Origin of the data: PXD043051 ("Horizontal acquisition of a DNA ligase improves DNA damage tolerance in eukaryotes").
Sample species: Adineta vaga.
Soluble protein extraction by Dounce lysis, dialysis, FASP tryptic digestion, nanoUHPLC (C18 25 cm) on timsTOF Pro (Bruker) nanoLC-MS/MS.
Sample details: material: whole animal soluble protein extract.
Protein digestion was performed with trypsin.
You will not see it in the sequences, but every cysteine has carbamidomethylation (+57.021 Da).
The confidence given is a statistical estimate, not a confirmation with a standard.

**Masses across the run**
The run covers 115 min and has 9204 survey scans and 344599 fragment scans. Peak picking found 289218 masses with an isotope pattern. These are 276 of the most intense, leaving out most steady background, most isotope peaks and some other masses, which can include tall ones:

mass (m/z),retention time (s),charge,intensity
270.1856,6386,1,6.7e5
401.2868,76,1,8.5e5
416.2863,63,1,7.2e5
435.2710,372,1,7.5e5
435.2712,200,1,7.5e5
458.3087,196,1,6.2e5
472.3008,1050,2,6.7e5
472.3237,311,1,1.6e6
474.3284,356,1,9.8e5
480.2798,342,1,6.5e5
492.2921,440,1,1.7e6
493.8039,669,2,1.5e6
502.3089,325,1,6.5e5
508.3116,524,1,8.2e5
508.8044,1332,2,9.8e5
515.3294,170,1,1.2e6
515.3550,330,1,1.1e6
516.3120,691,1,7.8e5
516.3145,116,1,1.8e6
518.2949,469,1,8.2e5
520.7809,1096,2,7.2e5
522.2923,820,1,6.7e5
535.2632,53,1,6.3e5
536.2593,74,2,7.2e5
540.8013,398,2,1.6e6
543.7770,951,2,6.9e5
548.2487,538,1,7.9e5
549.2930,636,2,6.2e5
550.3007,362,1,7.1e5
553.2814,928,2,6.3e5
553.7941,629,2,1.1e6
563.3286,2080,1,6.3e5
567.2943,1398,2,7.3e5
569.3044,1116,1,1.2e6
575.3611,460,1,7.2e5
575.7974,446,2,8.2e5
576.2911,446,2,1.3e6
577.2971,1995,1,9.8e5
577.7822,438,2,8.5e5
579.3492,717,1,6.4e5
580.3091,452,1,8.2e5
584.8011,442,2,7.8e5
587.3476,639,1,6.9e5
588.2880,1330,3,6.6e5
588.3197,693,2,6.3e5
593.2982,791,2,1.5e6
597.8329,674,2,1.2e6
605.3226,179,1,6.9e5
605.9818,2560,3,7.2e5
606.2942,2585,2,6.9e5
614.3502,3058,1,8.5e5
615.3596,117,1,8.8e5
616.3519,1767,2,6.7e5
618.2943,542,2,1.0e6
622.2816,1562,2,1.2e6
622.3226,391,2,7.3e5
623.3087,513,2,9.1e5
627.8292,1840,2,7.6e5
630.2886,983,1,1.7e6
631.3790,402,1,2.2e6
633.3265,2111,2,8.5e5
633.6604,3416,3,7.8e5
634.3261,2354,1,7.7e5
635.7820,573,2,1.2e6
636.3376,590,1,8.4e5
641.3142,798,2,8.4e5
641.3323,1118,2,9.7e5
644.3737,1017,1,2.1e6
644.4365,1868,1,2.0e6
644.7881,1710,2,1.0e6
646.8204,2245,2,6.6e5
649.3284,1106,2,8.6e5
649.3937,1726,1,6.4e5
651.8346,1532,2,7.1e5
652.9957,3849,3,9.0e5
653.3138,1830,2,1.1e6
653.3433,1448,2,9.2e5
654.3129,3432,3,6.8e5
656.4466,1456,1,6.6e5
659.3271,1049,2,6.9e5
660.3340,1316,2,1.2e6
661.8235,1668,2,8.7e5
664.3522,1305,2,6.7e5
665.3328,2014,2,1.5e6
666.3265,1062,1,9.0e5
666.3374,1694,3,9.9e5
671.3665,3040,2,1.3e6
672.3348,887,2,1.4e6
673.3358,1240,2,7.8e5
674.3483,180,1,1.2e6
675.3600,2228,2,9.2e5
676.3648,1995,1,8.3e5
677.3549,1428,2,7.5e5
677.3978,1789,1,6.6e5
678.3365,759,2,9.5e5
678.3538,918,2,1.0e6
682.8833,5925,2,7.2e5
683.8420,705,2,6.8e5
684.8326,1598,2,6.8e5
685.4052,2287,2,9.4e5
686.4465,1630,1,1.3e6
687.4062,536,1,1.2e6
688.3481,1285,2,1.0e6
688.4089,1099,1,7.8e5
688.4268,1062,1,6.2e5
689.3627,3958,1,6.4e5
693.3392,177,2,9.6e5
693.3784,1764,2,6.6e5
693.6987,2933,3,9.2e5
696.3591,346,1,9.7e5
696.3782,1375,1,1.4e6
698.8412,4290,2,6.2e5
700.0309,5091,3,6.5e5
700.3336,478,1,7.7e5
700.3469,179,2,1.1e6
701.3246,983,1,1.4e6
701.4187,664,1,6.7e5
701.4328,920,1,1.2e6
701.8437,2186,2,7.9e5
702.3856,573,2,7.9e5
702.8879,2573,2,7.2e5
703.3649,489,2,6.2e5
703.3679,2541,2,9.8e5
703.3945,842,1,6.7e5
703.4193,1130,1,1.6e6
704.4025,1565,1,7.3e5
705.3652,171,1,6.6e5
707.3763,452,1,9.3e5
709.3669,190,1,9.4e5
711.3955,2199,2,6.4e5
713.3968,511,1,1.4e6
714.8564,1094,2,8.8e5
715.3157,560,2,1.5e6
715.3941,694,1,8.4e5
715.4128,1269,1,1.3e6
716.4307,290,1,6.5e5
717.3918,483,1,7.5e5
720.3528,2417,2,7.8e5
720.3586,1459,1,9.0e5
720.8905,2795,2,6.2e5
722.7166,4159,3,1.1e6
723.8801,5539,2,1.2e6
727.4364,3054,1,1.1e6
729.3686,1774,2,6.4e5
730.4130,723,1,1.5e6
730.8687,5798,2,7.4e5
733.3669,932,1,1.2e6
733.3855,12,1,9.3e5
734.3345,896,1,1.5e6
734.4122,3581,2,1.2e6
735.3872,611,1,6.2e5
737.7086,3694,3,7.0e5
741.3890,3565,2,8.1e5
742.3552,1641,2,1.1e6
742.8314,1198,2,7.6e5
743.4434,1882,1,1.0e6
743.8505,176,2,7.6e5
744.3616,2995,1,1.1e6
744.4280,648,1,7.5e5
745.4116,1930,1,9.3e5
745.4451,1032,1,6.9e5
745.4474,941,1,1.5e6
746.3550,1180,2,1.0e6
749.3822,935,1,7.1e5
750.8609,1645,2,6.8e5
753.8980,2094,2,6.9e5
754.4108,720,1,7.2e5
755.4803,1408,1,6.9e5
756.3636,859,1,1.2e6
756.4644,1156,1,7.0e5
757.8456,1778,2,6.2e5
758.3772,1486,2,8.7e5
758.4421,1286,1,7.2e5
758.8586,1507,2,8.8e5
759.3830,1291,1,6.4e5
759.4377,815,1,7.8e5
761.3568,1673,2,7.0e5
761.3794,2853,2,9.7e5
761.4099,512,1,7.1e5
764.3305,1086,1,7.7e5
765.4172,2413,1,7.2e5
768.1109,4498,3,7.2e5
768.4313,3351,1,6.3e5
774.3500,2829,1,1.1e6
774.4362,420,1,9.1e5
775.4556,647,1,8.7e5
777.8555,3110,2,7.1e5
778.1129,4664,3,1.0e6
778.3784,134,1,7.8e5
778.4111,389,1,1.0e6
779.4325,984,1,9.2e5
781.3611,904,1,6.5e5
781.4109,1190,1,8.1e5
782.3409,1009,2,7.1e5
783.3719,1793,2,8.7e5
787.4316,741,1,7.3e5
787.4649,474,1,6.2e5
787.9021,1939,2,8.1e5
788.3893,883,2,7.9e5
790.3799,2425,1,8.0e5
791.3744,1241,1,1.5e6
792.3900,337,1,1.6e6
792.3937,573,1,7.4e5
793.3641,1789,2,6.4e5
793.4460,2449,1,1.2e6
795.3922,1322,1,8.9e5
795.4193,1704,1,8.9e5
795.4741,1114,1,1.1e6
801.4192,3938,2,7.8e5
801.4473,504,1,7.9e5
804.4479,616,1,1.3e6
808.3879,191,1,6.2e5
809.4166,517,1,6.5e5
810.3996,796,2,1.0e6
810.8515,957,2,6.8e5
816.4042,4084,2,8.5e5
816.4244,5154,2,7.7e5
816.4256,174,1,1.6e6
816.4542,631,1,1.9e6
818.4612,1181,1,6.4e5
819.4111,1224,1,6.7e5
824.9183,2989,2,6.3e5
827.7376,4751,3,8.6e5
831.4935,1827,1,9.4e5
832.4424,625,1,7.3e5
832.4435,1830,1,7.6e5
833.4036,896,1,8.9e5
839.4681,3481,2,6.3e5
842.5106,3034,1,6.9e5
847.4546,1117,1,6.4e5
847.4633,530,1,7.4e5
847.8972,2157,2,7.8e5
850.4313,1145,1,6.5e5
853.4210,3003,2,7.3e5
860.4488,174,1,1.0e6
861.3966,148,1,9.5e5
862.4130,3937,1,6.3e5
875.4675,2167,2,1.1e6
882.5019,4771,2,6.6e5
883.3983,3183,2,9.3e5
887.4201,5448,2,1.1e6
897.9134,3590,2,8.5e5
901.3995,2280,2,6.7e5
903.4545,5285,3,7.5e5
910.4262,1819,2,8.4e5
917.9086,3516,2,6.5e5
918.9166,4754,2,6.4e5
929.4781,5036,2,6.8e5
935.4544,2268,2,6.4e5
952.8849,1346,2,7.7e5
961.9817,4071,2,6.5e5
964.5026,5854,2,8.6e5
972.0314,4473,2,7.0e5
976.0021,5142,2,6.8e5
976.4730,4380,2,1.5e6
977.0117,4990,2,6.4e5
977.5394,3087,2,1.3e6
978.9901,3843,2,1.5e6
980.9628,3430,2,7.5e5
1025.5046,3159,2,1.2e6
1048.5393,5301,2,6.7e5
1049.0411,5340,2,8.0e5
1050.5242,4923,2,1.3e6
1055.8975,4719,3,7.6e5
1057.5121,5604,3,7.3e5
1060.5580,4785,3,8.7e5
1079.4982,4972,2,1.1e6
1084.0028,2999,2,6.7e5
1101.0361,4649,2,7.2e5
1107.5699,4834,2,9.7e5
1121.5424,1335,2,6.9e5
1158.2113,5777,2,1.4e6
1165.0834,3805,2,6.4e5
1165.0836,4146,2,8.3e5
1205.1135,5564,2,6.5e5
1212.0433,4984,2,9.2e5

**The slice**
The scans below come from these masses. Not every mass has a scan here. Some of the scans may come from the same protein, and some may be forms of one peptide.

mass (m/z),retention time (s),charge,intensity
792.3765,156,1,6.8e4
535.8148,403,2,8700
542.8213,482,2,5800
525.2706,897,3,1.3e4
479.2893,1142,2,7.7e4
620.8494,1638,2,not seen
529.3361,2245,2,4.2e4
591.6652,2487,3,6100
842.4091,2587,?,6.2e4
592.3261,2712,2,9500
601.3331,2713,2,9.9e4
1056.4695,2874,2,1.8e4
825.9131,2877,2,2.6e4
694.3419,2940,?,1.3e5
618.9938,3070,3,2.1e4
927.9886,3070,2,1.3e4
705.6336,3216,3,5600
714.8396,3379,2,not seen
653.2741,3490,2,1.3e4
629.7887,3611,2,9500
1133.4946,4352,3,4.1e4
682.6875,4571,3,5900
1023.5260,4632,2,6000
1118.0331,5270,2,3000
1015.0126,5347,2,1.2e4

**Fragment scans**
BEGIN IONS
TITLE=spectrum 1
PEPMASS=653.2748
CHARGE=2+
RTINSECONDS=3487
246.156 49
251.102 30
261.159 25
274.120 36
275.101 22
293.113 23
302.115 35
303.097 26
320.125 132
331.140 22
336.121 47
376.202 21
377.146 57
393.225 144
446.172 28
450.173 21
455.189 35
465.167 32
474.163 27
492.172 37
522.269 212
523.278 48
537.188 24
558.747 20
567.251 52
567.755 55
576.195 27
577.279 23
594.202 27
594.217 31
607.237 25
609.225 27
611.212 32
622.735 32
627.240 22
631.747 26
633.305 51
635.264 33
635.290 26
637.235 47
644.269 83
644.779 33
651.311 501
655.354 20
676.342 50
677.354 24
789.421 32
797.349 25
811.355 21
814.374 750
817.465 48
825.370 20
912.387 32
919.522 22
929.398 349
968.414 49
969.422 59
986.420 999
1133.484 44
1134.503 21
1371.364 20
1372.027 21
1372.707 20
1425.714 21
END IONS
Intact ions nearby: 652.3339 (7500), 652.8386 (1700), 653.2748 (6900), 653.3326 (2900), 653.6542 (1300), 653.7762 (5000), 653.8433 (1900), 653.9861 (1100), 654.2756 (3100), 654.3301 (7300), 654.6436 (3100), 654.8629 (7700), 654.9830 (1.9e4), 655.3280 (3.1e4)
Matched peaks: 246.16 = y2 +AR | 393.23 = y3 +F | 522.27 = y4 +E | 651.31 = y5 +E | 814.37 = y6 +Y | 929.40 = y7 +D | 986.42 = y8 +G | 1133.48 = y9 +F | 567.25 = y9(2+) | 320.13 = b3 +DGF | 377.15 = b4 +G | 492.17 = b5 +D | 376.20 = y3-NH3 | 633.31 = y5-H2O | 797.35 = y6-NH3 | 968.41 = y8-H2O | 302.12 = b3-H2O | 474.16 = b5-H2O | 644.27 = parent-H2O(2+) | 275.10 = internal YE-H2O | 293.11 = internal YE | 336.12 = internal GDY | 567.76 = y9(2+) 13C | 969.42 = y8-H2O 13C
Sequence: DGFGDYEEFAR, 99%

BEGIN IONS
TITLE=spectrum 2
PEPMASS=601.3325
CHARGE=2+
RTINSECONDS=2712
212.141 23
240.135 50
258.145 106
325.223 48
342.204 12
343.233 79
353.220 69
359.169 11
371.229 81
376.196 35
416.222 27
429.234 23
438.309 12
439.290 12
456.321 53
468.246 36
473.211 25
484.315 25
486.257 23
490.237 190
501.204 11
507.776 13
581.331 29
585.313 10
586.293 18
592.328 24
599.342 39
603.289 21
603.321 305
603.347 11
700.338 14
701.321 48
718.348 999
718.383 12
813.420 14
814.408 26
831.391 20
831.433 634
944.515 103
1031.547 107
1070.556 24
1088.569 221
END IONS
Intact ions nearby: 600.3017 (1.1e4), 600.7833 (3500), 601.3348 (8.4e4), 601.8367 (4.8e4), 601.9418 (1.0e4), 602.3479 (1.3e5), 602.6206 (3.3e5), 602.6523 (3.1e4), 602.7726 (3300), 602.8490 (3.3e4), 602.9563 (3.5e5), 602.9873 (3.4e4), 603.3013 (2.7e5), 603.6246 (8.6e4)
Matched peaks: 376.20 = y3 +NSR | 490.24 = y4 +N | 603.32 = y5 +I | 718.35 = y6 +D | 831.43 = y7 +I | 416.22 = y7(2+) | 944.52 = y8 +L | 1031.55 = y9 +S | 1088.57 = y10 +G | 258.15 = b3 +IGS | 371.23 = b4 +L | 484.32 = b5 +I | 599.34 = b6 +D | 359.17 = y3-NH3 | 473.21 = y4-NH3 | 585.31 = y5-H2O | 586.29 = y5-NH3 | 700.34 = y6-H2O | 701.32 = y6-NH3 | 813.42 = y7-H2O | 814.41 = y7-NH3 | 1070.56 = y10-H2O | 240.14 = b3-H2O | 353.22 = b4-H2O | 581.33 = b6-H2O | 343.23 = a4 | 456.32 = a5 | 592.33 = parent-H2O(2+) | 342.20 = internal LID | 429.23 = internal SLID
Sequence: IGSLIDINNSR, 99%

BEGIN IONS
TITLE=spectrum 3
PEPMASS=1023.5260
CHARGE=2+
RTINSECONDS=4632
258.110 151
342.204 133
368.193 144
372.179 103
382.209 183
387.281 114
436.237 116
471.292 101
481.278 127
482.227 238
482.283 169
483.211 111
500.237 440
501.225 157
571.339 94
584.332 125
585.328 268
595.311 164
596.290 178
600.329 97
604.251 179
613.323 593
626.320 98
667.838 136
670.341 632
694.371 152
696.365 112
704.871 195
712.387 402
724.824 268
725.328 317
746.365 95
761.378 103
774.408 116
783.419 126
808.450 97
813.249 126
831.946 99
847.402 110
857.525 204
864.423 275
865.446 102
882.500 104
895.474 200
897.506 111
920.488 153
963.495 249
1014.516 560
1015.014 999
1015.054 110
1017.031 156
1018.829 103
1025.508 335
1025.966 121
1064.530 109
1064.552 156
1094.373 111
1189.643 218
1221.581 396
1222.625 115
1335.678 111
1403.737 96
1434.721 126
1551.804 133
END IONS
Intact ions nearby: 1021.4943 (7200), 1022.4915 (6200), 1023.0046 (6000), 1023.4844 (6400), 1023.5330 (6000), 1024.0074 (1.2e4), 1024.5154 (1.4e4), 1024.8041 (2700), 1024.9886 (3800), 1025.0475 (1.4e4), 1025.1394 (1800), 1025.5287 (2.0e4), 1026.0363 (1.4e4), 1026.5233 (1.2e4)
Matched peaks: 436.24 = y4 | 670.34 = y6 +SF | 783.42 = y7 +I | 920.49 = y8 +H | 1221.58 = y11 +GDE | 667.84 = y12(2+) +L | 258.11 = b2 +QE | 500.24 = b4 +LE | 613.32 = b5 +I | 712.39 = b6 +V | 882.50 = b8 +LG | 482.23 = b4-H2O | 483.21 = b4-NH3 | 595.31 = b5-H2O | 596.29 = b5-NH3 | 694.37 = b6-H2O | 808.45 = b7-NH3 | 585.33 = a5 | 1014.52 = parent-H2O(2+) | 1015.01 = parent-NH3(2+) | 342.20 = internal EIV | 372.18 = internal ELE
Sequence: QELEIVLGDEHISFTTSK, 99%

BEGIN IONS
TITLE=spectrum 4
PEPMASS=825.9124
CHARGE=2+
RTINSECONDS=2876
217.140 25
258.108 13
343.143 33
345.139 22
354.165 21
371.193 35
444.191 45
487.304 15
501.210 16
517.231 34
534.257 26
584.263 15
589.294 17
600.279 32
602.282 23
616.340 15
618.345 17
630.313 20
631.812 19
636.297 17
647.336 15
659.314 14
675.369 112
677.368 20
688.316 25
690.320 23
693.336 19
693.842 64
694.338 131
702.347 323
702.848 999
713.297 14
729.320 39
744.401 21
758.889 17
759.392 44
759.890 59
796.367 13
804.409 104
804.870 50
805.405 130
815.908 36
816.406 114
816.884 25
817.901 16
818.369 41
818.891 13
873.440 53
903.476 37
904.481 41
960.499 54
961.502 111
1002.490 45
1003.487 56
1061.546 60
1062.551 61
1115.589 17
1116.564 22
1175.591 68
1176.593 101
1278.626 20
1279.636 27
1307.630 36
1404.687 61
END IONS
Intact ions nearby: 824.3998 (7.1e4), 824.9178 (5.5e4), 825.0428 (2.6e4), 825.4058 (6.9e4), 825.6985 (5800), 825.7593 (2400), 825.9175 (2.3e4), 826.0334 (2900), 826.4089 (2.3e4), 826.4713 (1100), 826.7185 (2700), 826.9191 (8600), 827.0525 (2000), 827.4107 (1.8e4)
Matched peaks: 487.30 = y4 | 616.34 = y5 +E | 744.40 = y6 +Q | 873.44 = y7 +E | 1002.49 = y8 +E | 1115.59 = y9 +L | 1278.63 = y10 +Y | 258.11 = b2 +QE | 371.19 = b3 +L | 534.26 = b4 +Y | 647.34 = b5 +L | 354.17 = b3-NH3 | 517.23 = b4-NH3 | 630.31 = b5-NH3 | 815.91 = parent-H2O(2+) | 816.41 = parent-NH3(2+) | 1003.49 = y8 13C | 1279.64 = y10 13C
Sequence: QELYLEEQEQAIR selected as M+2, 90%

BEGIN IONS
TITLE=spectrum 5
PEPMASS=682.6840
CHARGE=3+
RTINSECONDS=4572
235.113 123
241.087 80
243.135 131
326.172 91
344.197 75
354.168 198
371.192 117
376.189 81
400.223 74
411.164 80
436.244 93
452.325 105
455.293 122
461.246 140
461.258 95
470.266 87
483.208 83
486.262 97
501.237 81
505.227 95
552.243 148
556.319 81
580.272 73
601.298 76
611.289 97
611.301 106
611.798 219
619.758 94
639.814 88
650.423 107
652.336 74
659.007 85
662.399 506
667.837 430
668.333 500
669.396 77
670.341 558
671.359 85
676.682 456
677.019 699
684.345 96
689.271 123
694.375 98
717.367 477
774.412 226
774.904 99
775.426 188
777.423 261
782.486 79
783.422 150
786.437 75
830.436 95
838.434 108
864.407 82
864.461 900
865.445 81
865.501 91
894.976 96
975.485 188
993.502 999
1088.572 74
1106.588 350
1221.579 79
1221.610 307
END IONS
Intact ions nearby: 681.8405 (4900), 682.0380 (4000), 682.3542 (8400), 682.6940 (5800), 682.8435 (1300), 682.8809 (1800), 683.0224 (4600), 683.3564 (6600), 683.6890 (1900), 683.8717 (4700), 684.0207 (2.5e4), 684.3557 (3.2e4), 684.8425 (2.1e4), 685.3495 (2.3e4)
The same neutral mass as scan 3, in a different charge state. Recurring here: scan 3's y4, y6, y7, y11 and y12(2+).
Matched peaks: 436.24 = y4 | 670.34 = y6 +SF | 783.42 = y7 +I | 1221.58 = y11 | 611.29 = y11(2+) | 667.84 = y12(2+) +L | 717.37 = y13(2+) +V | 838.43 = y15(2+) +EI | 894.98 = y16(2+) +L | 371.19 = b3 +QEL | 652.34 = y6-H2O | 354.17 = b3-NH3 | 483.21 = b4-NH3 | 694.38 = b6-H2O | 676.68 = parent-H2O(3+) | 677.02 = parent-NH3(3+)
Sequence: QELEIVLGDEHISFTTSK, 90%

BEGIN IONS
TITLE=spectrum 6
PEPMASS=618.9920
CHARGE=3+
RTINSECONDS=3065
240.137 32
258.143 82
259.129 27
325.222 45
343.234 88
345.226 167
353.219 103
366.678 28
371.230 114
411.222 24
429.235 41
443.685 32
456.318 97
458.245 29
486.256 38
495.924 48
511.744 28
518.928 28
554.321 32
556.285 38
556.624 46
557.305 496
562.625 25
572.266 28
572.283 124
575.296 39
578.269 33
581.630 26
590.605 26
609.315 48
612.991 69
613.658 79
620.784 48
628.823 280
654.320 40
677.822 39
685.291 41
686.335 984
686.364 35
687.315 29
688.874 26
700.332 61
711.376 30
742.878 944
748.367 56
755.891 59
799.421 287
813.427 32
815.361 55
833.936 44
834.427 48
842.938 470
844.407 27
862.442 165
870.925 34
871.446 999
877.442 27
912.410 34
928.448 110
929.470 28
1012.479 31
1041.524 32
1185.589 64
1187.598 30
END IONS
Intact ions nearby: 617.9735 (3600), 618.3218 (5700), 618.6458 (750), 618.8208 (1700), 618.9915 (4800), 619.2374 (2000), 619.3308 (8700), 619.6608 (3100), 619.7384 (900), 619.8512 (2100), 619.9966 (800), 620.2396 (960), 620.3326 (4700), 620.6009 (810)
Relative to scan 2, this peptide measures about 653.30 Da heavier. Recurring here: scan 2's b3 and b4. Moved by the same mass, divided by the ion's charge: that scan's y7(2+) to 742.88 (y13(2+) here).
Matched peaks: 345.23 = y3 +GLR | 557.31 = y5 +PD | 572.28 = y10(2+) | 628.82 = y11(2+) +I | 686.34 = y12(2+) +D | 742.88 = y13(2+) +I | 799.42 = y14(2+) +L | 842.94 = y15(2+) +S | 871.45 = y16(2+) +G | 258.14 = b3 +IGS | 371.23 = b4 +L | 654.32 = y6-H2O | 1012.48 = y9-NH3 | 677.82 = y12-NH3(2+) | 833.94 = y15-H2O(2+) | 834.43 = y15-NH3(2+) | 862.44 = y16-H2O(2+) | 240.14 = b3-H2O | 353.22 = b4-H2O | 343.23 = a4 | 612.99 = parent-H2O(3+) | 429.24 = internal SLID
Sequence: IGSLIDINNSRDPDGLR, 99%

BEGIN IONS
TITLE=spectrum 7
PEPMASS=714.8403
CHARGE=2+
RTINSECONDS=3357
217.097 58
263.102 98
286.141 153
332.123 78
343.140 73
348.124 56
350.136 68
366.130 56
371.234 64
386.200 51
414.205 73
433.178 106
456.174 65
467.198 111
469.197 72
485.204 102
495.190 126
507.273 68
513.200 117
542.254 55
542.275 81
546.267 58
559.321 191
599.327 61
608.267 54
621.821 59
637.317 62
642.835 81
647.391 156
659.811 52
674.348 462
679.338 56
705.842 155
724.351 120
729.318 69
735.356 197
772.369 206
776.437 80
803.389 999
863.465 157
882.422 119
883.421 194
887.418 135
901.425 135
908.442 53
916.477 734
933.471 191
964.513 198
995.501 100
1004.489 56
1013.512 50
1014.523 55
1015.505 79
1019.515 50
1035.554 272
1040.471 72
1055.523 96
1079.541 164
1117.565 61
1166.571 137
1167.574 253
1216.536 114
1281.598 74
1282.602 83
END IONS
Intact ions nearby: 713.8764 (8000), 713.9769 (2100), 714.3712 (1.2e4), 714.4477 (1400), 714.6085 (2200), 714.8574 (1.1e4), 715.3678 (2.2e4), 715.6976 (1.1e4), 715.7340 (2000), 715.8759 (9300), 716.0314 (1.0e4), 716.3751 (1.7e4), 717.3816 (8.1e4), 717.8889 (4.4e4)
Matched peaks: 559.32 = y5 | 674.35 = y6 +D | 803.39 = y7 +E | 916.48 = y8 +L | 1079.54 = y9 +Y | 1166.57 = y10 +S | 1281.60 = y11 +D | 263.10 = b2 +FD | 350.14 = b3 +S | 513.20 = b4 +Y | 332.12 = b3-H2O | 495.19 = b4-H2O | 608.27 = b5-H2O | 485.20 = a4 | 366.13 = internal DSY | 1282.60 = y11 13C
Sequence: FDSYLEDAEIAR, 99%

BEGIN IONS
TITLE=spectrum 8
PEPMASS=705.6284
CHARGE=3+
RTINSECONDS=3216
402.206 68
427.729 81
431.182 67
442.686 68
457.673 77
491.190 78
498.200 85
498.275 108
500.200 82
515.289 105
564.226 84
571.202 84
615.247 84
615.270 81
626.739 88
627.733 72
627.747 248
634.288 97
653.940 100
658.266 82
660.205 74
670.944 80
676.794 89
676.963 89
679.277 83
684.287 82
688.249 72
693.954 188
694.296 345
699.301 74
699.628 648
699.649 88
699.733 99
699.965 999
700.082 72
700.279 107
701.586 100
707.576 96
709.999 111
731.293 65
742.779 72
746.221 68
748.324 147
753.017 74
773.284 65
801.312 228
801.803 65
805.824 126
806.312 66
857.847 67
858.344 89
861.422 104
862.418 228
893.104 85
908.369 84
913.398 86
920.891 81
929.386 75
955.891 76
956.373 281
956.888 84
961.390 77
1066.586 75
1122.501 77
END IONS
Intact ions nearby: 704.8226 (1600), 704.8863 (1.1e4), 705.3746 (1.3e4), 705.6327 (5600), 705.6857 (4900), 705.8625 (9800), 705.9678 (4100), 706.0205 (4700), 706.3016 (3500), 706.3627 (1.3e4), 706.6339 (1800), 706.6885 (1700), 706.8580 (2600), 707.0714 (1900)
Matched peaks: none made
Sequence: none found

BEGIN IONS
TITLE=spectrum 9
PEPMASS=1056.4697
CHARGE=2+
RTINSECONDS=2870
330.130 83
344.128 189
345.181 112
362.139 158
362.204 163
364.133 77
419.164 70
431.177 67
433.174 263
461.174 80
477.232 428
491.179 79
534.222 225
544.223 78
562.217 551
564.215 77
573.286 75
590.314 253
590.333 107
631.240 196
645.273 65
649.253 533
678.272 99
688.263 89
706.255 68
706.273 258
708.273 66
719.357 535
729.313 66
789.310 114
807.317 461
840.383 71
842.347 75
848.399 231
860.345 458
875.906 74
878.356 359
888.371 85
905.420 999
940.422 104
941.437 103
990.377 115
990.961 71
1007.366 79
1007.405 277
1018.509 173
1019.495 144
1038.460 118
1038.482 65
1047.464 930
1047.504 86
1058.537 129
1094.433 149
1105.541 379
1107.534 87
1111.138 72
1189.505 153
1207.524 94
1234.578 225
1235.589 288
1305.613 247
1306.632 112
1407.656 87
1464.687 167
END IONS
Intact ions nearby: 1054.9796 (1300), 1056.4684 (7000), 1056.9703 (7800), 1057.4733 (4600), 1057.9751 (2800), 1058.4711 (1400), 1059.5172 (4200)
Matched peaks: 362.20 = y3 +TNK | 477.23 = y4 +D | 590.31 = y5 +L | 719.36 = y6 +E | 848.40 = y7 +E | 905.42 = y8 +G | 1018.51 = y9 +L | 1105.54 = y10 +S | 1234.58 = y11 +E | 1305.61 = y12 +A | 840.38 = y16(2+) | 875.91 = y17(2+) +A | 940.42 = y18(2+) +E | 990.96 = y19(2+) +T | 362.14 = b3 +MTE | 433.17 = b4 +A | 562.22 = b5 +E | 649.25 = b6 +S | 706.27 = b7 +G | 807.32 = b8 +T | 878.36 = b9 +A | 1007.41 = b10 +E | 1094.43 = b11 +S | 1207.52 = b12 +L | 345.18 = y3-NH3 | 573.29 = y5-NH3 | 344.13 = b3-H2O | 631.24 = b6-H2O | 688.26 = b7-H2O | 789.31 = b8-H2O | 860.35 = b9-H2O | 1189.51 = b12-H2O | 534.22 = a5 | 1047.46 = parent-H2O(2+) | 330.13 = internal EAE | 431.18 = internal TEAE | 1235.59 = y11 13C
Sequence: MTEAESGTAESLGEELDTNK, 99%

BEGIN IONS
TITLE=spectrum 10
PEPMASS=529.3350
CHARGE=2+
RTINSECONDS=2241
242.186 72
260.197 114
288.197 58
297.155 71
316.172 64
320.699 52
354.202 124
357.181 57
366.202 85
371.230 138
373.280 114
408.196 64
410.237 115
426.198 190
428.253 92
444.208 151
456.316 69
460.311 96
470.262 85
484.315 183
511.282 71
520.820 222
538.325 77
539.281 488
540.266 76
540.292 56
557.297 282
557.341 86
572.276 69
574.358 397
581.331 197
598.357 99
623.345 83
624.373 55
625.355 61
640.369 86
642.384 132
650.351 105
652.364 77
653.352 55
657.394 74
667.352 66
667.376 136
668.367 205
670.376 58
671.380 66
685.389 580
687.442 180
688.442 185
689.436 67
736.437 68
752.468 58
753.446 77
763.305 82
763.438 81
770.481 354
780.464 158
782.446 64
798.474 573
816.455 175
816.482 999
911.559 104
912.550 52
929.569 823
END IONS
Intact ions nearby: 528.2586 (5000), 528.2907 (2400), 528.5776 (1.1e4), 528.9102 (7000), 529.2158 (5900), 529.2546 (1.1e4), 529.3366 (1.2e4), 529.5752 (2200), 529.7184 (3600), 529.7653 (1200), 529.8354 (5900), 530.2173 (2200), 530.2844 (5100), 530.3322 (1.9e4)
Matched peaks: 260.20 = y2 +IK | 373.28 = y3 +I | 460.31 = y4 +S | 574.36 = y5 +N | 687.44 = y6 +I | 816.48 = y7 +E | 929.57 = y8 +L | 242.19 = b2 +KL | 371.23 = b3 +E | 484.32 = b4 +I | 598.36 = b5 +N | 685.39 = b6 +S | 798.47 = b7 +I | 911.56 = b8 +I | 912.55 = y8-NH3 | 354.20 = b3-NH3 | 581.33 = b5-NH3 | 667.38 = b6-H2O | 668.37 = b6-NH3 | 780.46 = b7-H2O | 456.32 = a4 | 657.39 = a6 | 770.48 = a7 | 520.82 = parent-NH3(2+) | 357.18 = internal EIN | 428.25 = internal INSI | 444.21 = internal EINS | 470.26 = internal LEIN
Sequence: KLEINSIIK, 99%

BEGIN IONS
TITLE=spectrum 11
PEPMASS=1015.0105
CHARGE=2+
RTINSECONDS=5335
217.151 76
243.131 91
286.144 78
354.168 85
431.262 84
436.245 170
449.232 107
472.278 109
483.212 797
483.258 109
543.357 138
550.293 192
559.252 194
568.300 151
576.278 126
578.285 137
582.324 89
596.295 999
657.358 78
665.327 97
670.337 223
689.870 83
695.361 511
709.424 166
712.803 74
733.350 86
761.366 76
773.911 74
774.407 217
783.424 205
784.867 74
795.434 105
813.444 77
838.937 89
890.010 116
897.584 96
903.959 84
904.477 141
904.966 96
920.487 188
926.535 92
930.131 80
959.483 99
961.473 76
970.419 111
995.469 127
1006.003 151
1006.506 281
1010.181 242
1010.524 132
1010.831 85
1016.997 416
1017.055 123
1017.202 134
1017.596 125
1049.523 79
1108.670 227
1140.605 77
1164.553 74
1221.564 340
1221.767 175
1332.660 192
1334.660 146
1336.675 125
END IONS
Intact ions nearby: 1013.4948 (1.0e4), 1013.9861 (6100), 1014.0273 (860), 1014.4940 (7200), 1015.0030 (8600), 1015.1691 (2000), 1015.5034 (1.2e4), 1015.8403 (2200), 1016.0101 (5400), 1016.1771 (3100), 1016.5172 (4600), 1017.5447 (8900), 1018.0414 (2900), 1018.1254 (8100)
Relative to scan 5, this peptide measures about 17.02 Da lighter. Shared peaks include that scan's y4, y6, y7 and y11. Shifted by that mass: scan 5's b3 to 354.17.
Matched peaks: 436.25 = y4 | 670.34 = y6 +SF | 783.42 = y7 +I | 920.49 = y8 +H | 1049.52 = y9 +E | 1164.55 = y10 +D | 1221.56 = y11 +G | 1334.66 = y12 +L | 773.91 = y14(2+) +IV | 959.48 = y17(2+) +ELE | 354.17 = b3 +[-17.0265]-QEL | 483.21 = b4 +E | 596.30 = b5 +I | 695.36 = b6 +V | 578.29 = b5-H2O | 568.30 = a5 | 1006.00 = parent-H2O(2+) | 1006.51 = parent-NH3(2+)
Sequence: [-17.0265]-QELEIVLGDEHISFTTSK, 99%

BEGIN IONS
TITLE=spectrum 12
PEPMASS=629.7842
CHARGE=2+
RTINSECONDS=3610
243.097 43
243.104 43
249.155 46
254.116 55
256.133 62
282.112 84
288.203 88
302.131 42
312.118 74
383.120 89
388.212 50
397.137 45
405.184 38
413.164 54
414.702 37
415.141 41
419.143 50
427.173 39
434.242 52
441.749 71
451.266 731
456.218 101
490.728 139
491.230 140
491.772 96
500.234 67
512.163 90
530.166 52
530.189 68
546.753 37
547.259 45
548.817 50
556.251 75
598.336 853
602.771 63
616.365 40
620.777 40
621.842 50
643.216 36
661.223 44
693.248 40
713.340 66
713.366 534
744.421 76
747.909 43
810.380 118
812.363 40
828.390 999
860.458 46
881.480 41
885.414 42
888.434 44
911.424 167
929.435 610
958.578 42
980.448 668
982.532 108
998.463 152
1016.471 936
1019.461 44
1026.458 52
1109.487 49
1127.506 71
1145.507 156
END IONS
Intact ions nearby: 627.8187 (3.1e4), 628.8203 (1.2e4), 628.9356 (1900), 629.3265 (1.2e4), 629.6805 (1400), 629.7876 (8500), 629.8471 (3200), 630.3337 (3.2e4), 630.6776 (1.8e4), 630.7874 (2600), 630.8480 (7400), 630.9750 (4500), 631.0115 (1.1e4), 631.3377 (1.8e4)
Matched peaks: 288.20 = y2 +LR | 451.27 = y3 +Y | 598.34 = y4 +F | 713.37 = y5 +D | 828.39 = y6 +D | 414.70 = y6(2+) | 929.44 = y7 +T | 1016.47 = y8 +S | 1145.51 = y9 +E | 243.10 = b2 +[+42.0106]-AE | 661.22 = b6 | 434.24 = y3-NH3 | 810.38 = y6-H2O | 911.42 = y7-H2O | 456.22 = y7-H2O(2+) | 998.46 = y8-H2O | 1127.51 = y9-H2O | 312.12 = b3-H2O | 413.16 = b4-H2O | 643.22 = b6-H2O | 302.13 = a3 | 620.78 = parent-H2O(2+) | 419.14 = internal STDD
Sequence: [+42.0106]-AESTDDFYLR, 99%

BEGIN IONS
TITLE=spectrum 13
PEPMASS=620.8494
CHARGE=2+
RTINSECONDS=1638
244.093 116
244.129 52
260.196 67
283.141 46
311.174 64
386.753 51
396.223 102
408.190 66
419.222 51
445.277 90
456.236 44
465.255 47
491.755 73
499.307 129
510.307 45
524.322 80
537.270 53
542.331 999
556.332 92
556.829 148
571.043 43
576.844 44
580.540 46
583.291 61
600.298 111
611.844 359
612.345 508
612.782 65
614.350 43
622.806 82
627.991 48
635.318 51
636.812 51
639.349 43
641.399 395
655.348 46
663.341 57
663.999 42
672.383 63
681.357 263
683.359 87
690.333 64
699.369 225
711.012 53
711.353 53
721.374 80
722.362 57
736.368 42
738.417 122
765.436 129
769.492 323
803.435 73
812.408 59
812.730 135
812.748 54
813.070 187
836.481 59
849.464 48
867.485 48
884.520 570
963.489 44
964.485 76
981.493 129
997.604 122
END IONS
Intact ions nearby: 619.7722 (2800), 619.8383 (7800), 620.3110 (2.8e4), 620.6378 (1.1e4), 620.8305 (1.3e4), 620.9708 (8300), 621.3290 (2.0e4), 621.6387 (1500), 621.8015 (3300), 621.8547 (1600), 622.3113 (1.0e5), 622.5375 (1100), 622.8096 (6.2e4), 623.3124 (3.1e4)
Matched peaks: 260.20 = y2 +LK | 445.28 = y4 +NA | 542.33 = y5 +P | 641.40 = y6 +V | 769.49 = y7 +K | 884.52 = y8 +D | 997.60 = y9 +I | 499.31 = y9(2+) | 556.33 = y10(2+) +N | 244.09 = b2 +EN | 600.30 = b5 +IDK | 699.37 = b6 +V | 981.49 = b9 +PNA | 867.49 = y8-NH3 | 681.36 = b6-H2O | 963.49 = b9-H2O | 964.49 = b9-NH3 | 611.84 = parent-H2O(2+) | 612.35 = parent-NH3(2+) | 244.13 = internal DK | 283.14 = internal PNA | 311.17 = internal VPN | 396.22 = internal PNAL
Sequence: ENIDKVPNALK, 95%

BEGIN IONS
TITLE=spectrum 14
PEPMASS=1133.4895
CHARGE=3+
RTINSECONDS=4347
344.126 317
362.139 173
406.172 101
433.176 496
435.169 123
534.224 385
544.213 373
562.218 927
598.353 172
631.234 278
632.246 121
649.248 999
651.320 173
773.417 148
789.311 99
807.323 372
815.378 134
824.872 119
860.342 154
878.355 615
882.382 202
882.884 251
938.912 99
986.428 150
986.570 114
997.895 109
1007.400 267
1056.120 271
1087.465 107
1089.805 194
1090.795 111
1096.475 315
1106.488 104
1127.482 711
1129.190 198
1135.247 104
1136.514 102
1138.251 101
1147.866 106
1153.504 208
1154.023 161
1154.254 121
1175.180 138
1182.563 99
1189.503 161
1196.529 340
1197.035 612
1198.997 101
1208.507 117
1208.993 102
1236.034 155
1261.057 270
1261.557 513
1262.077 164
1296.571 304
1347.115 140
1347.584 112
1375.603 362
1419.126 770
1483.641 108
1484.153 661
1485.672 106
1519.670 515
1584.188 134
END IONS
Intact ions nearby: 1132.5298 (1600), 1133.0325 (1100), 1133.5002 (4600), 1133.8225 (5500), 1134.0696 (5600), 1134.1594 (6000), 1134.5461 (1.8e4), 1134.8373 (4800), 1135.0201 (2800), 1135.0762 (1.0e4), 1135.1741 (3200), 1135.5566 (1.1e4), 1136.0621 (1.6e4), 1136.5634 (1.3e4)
Compared with scan 9, this peptide measures about 1286.52 Da heavier. Recurring here: that scan's b3, b4, b5, b6, b8, b9 and b10. Shifted by that mass, divided by the ion's charge: that scan's y16(2+) to 1483.64 (y27(2+) here).
Matched peaks: 651.32 = y5 | 986.43 = y8 +GDY | 824.87 = y14(2+) | 882.38 = y15(2+) +D | 938.91 = y16(2+) +L | 1096.48 = y19(2+) +GEE | 1196.53 = y21(2+) +SL | 1261.06 = y22(2+) +E | 1296.57 = y23(2+) +A | 1347.12 = y24(2+) +T | 1375.60 = y25(2+) +G | 1419.13 = y26(2+) +S | 1483.64 = y27(2+) +E | 1056.12 = y29(3+) +EA | 1089.81 = y30(3+) +T | 362.14 = b3 +MTE | 433.18 = b4 +A | 562.22 = b5 +E | 649.25 = b6 +S | 807.32 = b8 +GT | 878.36 = b9 +A | 1007.40 = b10 +E | 1087.47 = y19-H2O(2+) | 344.13 = b3-H2O | 544.21 = b5-H2O | 631.23 = b6-H2O | 789.31 = b8-H2O | 860.34 = b9-H2O | 1189.50 = b12-H2O | 534.22 = a5 | 1127.48 = parent-H2O(3+) | 882.88 = y15(2+) 13C | 1197.04 = y21(2+) 13C | 1261.56 = y22(2+) 13C
Sequence: MTEAESGTAESLGEELDTNKDGFGDYEEFAR, 90%

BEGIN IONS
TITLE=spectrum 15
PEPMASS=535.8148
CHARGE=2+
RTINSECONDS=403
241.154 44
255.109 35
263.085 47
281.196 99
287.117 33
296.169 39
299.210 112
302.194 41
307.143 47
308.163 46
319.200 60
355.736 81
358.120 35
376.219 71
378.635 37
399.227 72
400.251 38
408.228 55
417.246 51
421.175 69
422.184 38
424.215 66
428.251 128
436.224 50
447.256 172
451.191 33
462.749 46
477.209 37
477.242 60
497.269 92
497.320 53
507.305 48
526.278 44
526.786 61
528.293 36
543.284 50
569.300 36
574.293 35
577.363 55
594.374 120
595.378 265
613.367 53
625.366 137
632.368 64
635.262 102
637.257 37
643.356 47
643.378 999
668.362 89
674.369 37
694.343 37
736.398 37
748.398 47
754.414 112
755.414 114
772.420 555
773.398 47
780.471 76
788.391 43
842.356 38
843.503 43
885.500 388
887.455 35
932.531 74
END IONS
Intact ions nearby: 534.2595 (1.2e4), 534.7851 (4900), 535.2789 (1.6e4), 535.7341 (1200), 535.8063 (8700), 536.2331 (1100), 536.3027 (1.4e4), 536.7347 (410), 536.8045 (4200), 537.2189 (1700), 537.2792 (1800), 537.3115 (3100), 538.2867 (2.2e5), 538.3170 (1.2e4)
Matched peaks: 319.20 = y3 +TAK | 376.22 = y4 +G | 447.26 = y5 +A | 643.38 = y7 +PV | 772.42 = y8 +E | 885.50 = y9 +I | 507.31 = y10(2+) +K | 299.21 = b3 +GKI | 428.25 = b4 +E | 625.37 = y7-H2O | 754.41 = y8-H2O | 281.20 = b3-H2O | 497.27 = internal PVAGTA
Sequence: GKIEPVAGTAK, 99%

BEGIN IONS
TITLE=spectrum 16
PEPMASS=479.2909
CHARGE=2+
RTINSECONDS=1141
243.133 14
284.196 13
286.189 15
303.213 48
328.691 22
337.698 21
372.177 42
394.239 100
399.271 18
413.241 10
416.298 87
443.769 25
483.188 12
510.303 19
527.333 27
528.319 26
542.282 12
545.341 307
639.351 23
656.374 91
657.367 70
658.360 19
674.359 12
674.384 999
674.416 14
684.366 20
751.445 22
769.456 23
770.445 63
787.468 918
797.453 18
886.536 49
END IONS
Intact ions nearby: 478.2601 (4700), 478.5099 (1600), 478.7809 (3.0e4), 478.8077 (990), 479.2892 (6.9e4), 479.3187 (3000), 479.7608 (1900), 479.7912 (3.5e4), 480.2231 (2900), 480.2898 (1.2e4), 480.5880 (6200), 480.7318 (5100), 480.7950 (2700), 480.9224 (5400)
Matched peaks: 303.21 = y2 +KR | 416.30 = y3 +L | 545.34 = y4 +E | 674.38 = y5 +E | 337.70 = y5(2+) | 787.47 = y6 +I | 394.24 = y6(2+) | 886.54 = y7 +V | 443.77 = y7(2+) | 284.20 = b3 +AVI | 413.24 = b4 +E | 542.28 = b5 +E | 286.19 = y2-NH3 | 399.27 = y3-NH3 | 527.33 = y4-H2O | 528.32 = y4-NH3 | 656.37 = y5-H2O | 328.69 = y5-H2O(2+) | 769.46 = y6-H2O | 770.45 = y6-NH3 | 243.13 = internal IE | 372.18 = internal IEE
Sequence: AVIEELKR, 99%

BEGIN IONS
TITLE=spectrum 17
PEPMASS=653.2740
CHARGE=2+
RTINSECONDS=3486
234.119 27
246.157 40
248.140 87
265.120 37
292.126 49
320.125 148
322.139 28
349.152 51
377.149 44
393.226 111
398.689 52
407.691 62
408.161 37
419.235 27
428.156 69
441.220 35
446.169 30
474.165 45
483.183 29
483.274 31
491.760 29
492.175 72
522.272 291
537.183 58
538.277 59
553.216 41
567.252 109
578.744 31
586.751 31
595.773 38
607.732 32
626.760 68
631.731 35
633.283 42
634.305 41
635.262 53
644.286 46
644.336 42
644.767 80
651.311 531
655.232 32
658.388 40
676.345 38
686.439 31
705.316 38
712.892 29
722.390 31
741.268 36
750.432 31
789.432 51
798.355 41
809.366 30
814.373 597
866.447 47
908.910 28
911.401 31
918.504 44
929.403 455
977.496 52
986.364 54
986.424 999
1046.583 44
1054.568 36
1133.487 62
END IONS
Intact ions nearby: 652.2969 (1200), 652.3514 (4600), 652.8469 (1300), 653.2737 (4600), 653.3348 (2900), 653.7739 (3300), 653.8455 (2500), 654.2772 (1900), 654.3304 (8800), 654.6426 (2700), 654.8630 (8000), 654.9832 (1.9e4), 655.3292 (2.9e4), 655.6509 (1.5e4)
The same precursor as scan 1 and at about the same time. Recurring here: scan 1's y3, y4, y5, y6, y7, y8, y9 and y9(2+).
Matched peaks: 246.16 = y2 +AR | 393.23 = y3 +F | 522.27 = y4 +E | 651.31 = y5 +E | 814.37 = y6 +Y | 407.69 = y6(2+) | 929.40 = y7 +D | 986.42 = y8 +G | 1133.49 = y9 +F | 567.25 = y9(2+) | 320.13 = b3 +DGF | 377.15 = b4 +G | 492.18 = b5 +D | 655.23 = b6 +Y | 398.69 = y6-H2O(2+) | 911.40 = y7-H2O | 586.75 = y10-H2O(2+) | 474.17 = b5-H2O | 292.13 = a3 | 349.15 = a4 | 644.77 = parent-NH3(2+) | 537.18 = internal DYEE
Sequence: DGFGDYEEFAR, 99%

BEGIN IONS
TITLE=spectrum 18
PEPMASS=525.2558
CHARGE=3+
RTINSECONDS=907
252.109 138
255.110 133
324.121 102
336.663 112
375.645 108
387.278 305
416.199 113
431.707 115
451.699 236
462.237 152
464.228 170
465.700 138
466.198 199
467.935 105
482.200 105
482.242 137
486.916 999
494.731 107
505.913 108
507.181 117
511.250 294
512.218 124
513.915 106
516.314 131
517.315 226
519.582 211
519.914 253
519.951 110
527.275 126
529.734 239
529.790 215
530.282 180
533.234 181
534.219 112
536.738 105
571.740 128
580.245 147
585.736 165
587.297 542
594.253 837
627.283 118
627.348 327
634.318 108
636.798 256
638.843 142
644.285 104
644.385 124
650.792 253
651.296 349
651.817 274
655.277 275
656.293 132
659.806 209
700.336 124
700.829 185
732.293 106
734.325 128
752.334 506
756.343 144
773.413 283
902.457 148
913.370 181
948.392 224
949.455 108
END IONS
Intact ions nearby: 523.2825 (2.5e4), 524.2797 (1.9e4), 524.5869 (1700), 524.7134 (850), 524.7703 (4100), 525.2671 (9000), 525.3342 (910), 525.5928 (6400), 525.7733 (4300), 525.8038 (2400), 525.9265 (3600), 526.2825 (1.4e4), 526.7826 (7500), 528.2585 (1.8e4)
Matched peaks: 387.28 = y3 +LVR | 516.31 = y4 +E | 644.39 = y5 +Q | 773.41 = y6 +E | 902.46 = y7 +E | 529.79 = y8(2+) +R | 587.30 = y9(2+) +D | 651.82 = y10(2+) +E | 486.92 = y11(3+) +R | 336.66 = b5(2+) | 465.70 = b7(2+) +EE | 529.73 = b8(2+) +Q | 594.25 = b9(2+) +E | 650.79 = b10(2+) +L | 700.34 = b11(2+) +V | 627.35 = y5-NH3 | 255.11 = b2-NH3 | 655.28 = b5-NH3 | 913.37 = b7-NH3 | 585.74 = b9-NH3(2+) | 519.58 = parent-NH3(3+) | 519.91 = parent-NH3(3+) 13C | 651.30 = b10(2+) 13C
Sequence: DREDREEQELVR, 99%

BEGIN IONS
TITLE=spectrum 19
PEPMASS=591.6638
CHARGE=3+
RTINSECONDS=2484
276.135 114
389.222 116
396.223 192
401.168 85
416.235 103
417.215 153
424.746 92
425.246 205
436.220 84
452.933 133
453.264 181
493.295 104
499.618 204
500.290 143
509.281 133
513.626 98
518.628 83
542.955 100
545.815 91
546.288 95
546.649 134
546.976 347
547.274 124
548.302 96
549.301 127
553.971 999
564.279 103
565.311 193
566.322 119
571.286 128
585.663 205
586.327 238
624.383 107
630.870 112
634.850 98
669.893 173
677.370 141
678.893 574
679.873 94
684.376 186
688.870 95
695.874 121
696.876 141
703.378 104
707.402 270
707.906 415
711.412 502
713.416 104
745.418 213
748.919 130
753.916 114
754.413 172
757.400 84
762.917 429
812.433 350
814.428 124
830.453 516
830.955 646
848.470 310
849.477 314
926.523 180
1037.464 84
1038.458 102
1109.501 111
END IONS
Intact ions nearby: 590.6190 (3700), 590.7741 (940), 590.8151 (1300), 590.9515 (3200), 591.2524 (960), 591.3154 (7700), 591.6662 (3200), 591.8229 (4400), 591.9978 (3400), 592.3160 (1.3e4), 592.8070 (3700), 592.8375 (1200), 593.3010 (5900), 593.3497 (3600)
Matched peaks: 624.38 = y5 | 711.41 = y6 +S | 848.47 = y7 +H | 424.75 = y7(2+) | 678.89 = y12(2+) | 707.40 = y13(2+) +G | 748.92 = y14(2+) +T[-18.0106] | 499.62 = y14(3+) | 830.45 = y15(2+) +Y | 553.97 = y15(3+) | 417.22 = b4 | 571.29 = b6 +PG | 684.38 = b7 +L | 812.43 = b8 +Q | 695.87 = b13(2+) | 745.42 = b14(2+) +V | 416.24 = y7-NH3(2+) | 669.89 = y12-H2O(2+) | 585.66 = parent-H2O(3+) | 396.22 = internal PGLQ | 707.91 = y13(2+) 13C | 830.96 = y15(2+) 13C | 849.48 = y7 13C
Sequence: LYT[-18.0106]GPGLQIHSIQVHK, 90%

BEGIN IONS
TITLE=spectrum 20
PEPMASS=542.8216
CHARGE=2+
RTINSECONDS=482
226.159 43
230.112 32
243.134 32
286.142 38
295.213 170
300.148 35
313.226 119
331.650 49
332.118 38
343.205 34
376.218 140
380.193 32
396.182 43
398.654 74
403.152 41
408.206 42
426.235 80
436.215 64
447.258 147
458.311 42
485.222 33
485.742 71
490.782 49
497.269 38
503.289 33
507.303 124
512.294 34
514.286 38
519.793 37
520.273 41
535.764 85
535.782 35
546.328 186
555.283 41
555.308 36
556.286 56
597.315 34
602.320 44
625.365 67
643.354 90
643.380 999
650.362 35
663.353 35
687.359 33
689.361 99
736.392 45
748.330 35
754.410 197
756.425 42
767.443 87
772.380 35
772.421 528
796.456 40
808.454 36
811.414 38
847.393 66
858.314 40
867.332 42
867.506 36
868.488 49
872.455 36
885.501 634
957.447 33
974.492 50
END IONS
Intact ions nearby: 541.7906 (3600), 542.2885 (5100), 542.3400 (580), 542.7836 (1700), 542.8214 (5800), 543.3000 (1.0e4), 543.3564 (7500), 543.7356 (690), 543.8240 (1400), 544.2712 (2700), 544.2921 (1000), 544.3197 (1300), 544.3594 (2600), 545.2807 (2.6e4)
Matched peaks: 376.22 = y4 | 447.26 = y5 +A | 546.33 = y6 +V | 643.38 = y7 +P | 772.42 = y8 +E | 885.50 = y9 +I | 507.30 = y10(2+) +K | 313.23 = b3 +AKI | 867.51 = b9 | 625.37 = y7-H2O | 754.41 = y8-H2O | 868.49 = y9-NH3 | 295.21 = b3-H2O | 243.13 = internal IE | 426.24 = internal PVAGT
Sequence: AKIEPVAGTAK, 99%

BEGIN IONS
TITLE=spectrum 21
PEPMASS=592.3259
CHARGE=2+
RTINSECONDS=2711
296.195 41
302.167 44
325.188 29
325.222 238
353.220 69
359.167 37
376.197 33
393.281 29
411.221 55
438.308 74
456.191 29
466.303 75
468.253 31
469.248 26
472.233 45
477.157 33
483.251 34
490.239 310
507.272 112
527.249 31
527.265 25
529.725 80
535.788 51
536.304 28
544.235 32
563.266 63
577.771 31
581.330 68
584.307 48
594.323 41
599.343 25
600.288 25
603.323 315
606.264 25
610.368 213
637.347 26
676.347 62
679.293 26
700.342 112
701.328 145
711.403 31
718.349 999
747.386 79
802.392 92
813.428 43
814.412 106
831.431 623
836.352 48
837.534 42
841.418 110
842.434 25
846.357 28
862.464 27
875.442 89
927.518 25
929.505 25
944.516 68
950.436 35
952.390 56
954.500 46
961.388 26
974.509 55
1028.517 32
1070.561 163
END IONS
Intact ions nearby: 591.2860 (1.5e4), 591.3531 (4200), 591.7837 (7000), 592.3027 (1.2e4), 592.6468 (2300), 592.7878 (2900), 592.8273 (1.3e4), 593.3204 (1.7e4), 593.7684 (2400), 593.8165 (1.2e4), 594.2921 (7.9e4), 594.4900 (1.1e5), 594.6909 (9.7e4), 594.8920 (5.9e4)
Compared with scan 2, this peptide measures about 18.01 Da lighter. The peaks in common include scan 2's y3, y4, y5, y6, y7 and y8. Shifted by that mass: scan 2's b4 to 353.22, b5 to 466.30, b6 to 581.33, y10 to 1070.56.
Matched peaks: 376.20 = y3 +NSR | 490.24 = y4 +N | 603.32 = y5 +I | 302.17 = y5(2+) | 718.35 = y6 +D | 831.43 = y7 +I | 944.52 = y8 +L | 507.27 = y9(2+) +S[-18.0106] | 1070.56 = y10 +G | 535.79 = y10(2+) | 353.22 = b4 | 466.30 = b5 +I | 581.33 = b6 +D | 359.17 = y3-NH3 | 472.23 = y4-H2O | 700.34 = y6-H2O | 701.33 = y6-NH3 | 813.43 = y7-H2O | 814.41 = y7-NH3 | 527.27 = y10-NH3(2+) | 325.22 = a4 | 438.31 = a5 | 296.20 = internal S[-18.0106]LI | 411.22 = internal S[-18.0106]LID
Sequence: IGS[-18.0106]LIDINNSR, 90%

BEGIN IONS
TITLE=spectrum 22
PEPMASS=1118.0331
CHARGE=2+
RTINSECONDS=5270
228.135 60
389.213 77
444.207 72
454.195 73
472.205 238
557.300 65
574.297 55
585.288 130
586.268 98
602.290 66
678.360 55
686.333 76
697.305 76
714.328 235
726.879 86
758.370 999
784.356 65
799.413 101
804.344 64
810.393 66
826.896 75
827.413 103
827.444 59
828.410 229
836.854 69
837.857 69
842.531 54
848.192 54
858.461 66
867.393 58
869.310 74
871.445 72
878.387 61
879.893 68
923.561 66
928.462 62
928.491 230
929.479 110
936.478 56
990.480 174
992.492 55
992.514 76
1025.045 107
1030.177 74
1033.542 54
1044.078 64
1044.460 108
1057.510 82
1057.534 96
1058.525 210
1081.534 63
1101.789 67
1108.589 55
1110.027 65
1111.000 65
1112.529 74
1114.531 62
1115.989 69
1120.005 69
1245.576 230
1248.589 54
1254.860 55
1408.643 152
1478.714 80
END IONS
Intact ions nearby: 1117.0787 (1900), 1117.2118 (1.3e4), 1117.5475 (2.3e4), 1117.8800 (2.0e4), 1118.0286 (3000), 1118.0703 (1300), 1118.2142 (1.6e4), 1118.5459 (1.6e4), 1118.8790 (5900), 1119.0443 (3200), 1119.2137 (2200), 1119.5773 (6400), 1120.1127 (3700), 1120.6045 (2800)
Matched peaks: 758.37 = y6 | 871.45 = y7 +I | 928.46 = y8 +G | 1057.51 = y9 +E | 1245.58 = y11 +GM | 1408.64 = y12 +Y | 472.21 = b4 | 585.29 = b5 +I | 714.33 = b6 +E | 827.41 = b7 +I | 990.48 = b8 +Y | 586.27 = y10-NH3(2+) | 454.20 = b4-H2O | 697.31 = b6-NH3 | 810.39 = b7-NH3 | 444.21 = a4 | 686.33 = a6 | 228.14 = internal NI
Sequence: DNIEIEIYGMEGIPEEDLR, 99%

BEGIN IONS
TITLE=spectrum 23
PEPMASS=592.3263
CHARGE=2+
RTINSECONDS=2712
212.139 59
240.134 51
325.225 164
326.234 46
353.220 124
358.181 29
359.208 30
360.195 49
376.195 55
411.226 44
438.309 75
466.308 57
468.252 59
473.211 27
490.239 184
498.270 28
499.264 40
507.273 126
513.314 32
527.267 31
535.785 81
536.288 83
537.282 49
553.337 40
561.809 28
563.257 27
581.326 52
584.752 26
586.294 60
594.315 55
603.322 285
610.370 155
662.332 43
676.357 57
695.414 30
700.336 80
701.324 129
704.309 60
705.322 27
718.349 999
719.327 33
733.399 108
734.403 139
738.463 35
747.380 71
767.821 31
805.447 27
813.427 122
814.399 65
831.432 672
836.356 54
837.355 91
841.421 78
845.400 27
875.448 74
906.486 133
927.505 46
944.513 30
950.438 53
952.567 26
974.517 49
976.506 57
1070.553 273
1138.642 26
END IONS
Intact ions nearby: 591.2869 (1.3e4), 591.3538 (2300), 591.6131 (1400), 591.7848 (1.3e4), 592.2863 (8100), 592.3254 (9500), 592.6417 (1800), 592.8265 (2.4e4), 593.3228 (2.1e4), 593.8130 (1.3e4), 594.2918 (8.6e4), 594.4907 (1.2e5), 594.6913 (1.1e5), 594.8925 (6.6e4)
The same precursor as scan 21 and at about the same time. Shared peaks include scan 21's y4, y5, y6, y7, y8, y9(2+), y10 and y10(2+).
Matched peaks: 376.20 = y3 +NSR | 490.24 = y4 +N | 603.32 = y5 +I | 718.35 = y6 +D | 831.43 = y7 +I | 944.51 = y8 +L | 507.27 = y9(2+) +S[-18.0106] | 1070.55 = y10 +G | 535.79 = y10(2+) | 240.13 = b3 +IGS[-18.0106] | 353.22 = b4 +L | 466.31 = b5 +I | 581.33 = b6 +D | 358.18 = y3-H2O | 473.21 = y4-NH3 | 586.29 = y5-NH3 | 700.34 = y6-H2O | 701.32 = y6-NH3 | 813.43 = y7-H2O | 814.40 = y7-NH3 | 927.51 = y8-NH3 | 498.27 = y9-H2O(2+) | 527.27 = y10-NH3(2+) | 212.14 = a3 | 325.23 = a4 | 438.31 = a5 | 553.34 = a6 | 411.23 = internal S[-18.0106]LID | 536.29 = y10(2+) 13C
Sequence: IGS[-18.0106]LIDINNSR, 90%

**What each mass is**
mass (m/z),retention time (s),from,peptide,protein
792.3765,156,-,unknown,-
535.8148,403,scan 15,GKIEPVAGTAK,BED-type domain-containing protein (A0A814XN73)
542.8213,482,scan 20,AKIEPVAGTAK,a variant or close relative of BED-type domain-containing protein (A0A814XN73)
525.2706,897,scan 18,DREDREEQELVR,Meiosis-specific nuclear structural protein 1 (A0A814EMR7)
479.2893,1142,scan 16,AVIEELKR,Mago nashi-like protein (A0A815PAU4)
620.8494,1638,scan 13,ENIDKVPNALK,BED-type domain-containing protein (A0A814XN73)
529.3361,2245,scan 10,KLEINSIIK,a variant or close relative of EF-hand domain-containing protein (A0A814GF49)
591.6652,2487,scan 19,LYT[-18.0106]GPGLQIHSIQVHK,BED-type domain-containing protein (A0A814XN73)
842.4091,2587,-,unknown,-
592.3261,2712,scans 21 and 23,IGS[-18.0106]LIDINNSR,Mago nashi-like protein (A0A815PAU4)
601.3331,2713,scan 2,IGSLIDINNSR,Mago nashi-like protein (A0A815PAU4)
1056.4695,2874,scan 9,MTEAESGTAESLGEELDTNK,EF-hand domain-containing protein (A0A814GF49)
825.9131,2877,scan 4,QELYLEEQEQAIR selected as M+2,Meiosis-specific nuclear structural protein 1 (A0A814EMR7)
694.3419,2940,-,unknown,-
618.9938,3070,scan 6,IGSLIDINNSRDPDGLR,Mago nashi-like protein (A0A815PAU4)
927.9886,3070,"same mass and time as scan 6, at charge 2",IGSLIDINNSRDPDGLR,Mago nashi-like protein (A0A815PAU4)
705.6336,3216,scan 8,unknown,-
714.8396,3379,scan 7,FDSYLEDAEIAR,Meiosis-specific nuclear structural protein 1 (A0A814EMR7)
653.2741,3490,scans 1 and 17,DGFGDYEEFAR,EF-hand domain-containing protein (A0A814GF49)
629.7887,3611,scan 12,[+42.0106]-AESTDDFYLR,Mago nashi-like protein (A0A815PAU4)
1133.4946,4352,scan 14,MTEAESGTAESLGEELDTNKDGFGDYEEFAR,EF-hand domain-containing protein (A0A814GF49)
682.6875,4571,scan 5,QELEIVLGDEHISFTTSK,Mago nashi-like protein (A0A815PAU4)
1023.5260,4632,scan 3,QELEIVLGDEHISFTTSK,Mago nashi-like protein (A0A815PAU4)
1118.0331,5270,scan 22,DNIEIEIYGMEGIPEEDLR,BED-type domain-containing protein (A0A814XN73)
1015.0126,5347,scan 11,[-17.0265]-QELEIVLGDEHISFTTSK,Mago nashi-like protein (A0A815PAU4)

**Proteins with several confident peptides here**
- Scans 1, 9, 10, 14 and 17: 4 peptides of EF-hand domain-containing protein (EDS130_LOCUS14841, A0A814GF49, Adineta ricciae) or of its close relatives.
- Scans 2, 3, 5, 6, 11, 12, 16, 21 and 23: 5 peptides of Mago nashi-like protein (EDS130_LOCUS25542, A0A815PAU4, Adineta ricciae). These scans cover residues 2-11, 58-65 and 89-123 of its 149 residues.
- Scans 4, 7 and 18: 3 peptides of Meiosis-specific nuclear structural protein 1 (EDS130_LOCUS13429, A0A814EMR7, Adineta ricciae). These scans cover residues 156-167 and 316-340 of its 508 residues.
- Scans 13, 15, 19, 20 and 22: 5 peptides of BED-type domain-containing protein (EDS130_LOCUS26263, A0A814XN73, Adineta ricciae) or of its close relatives.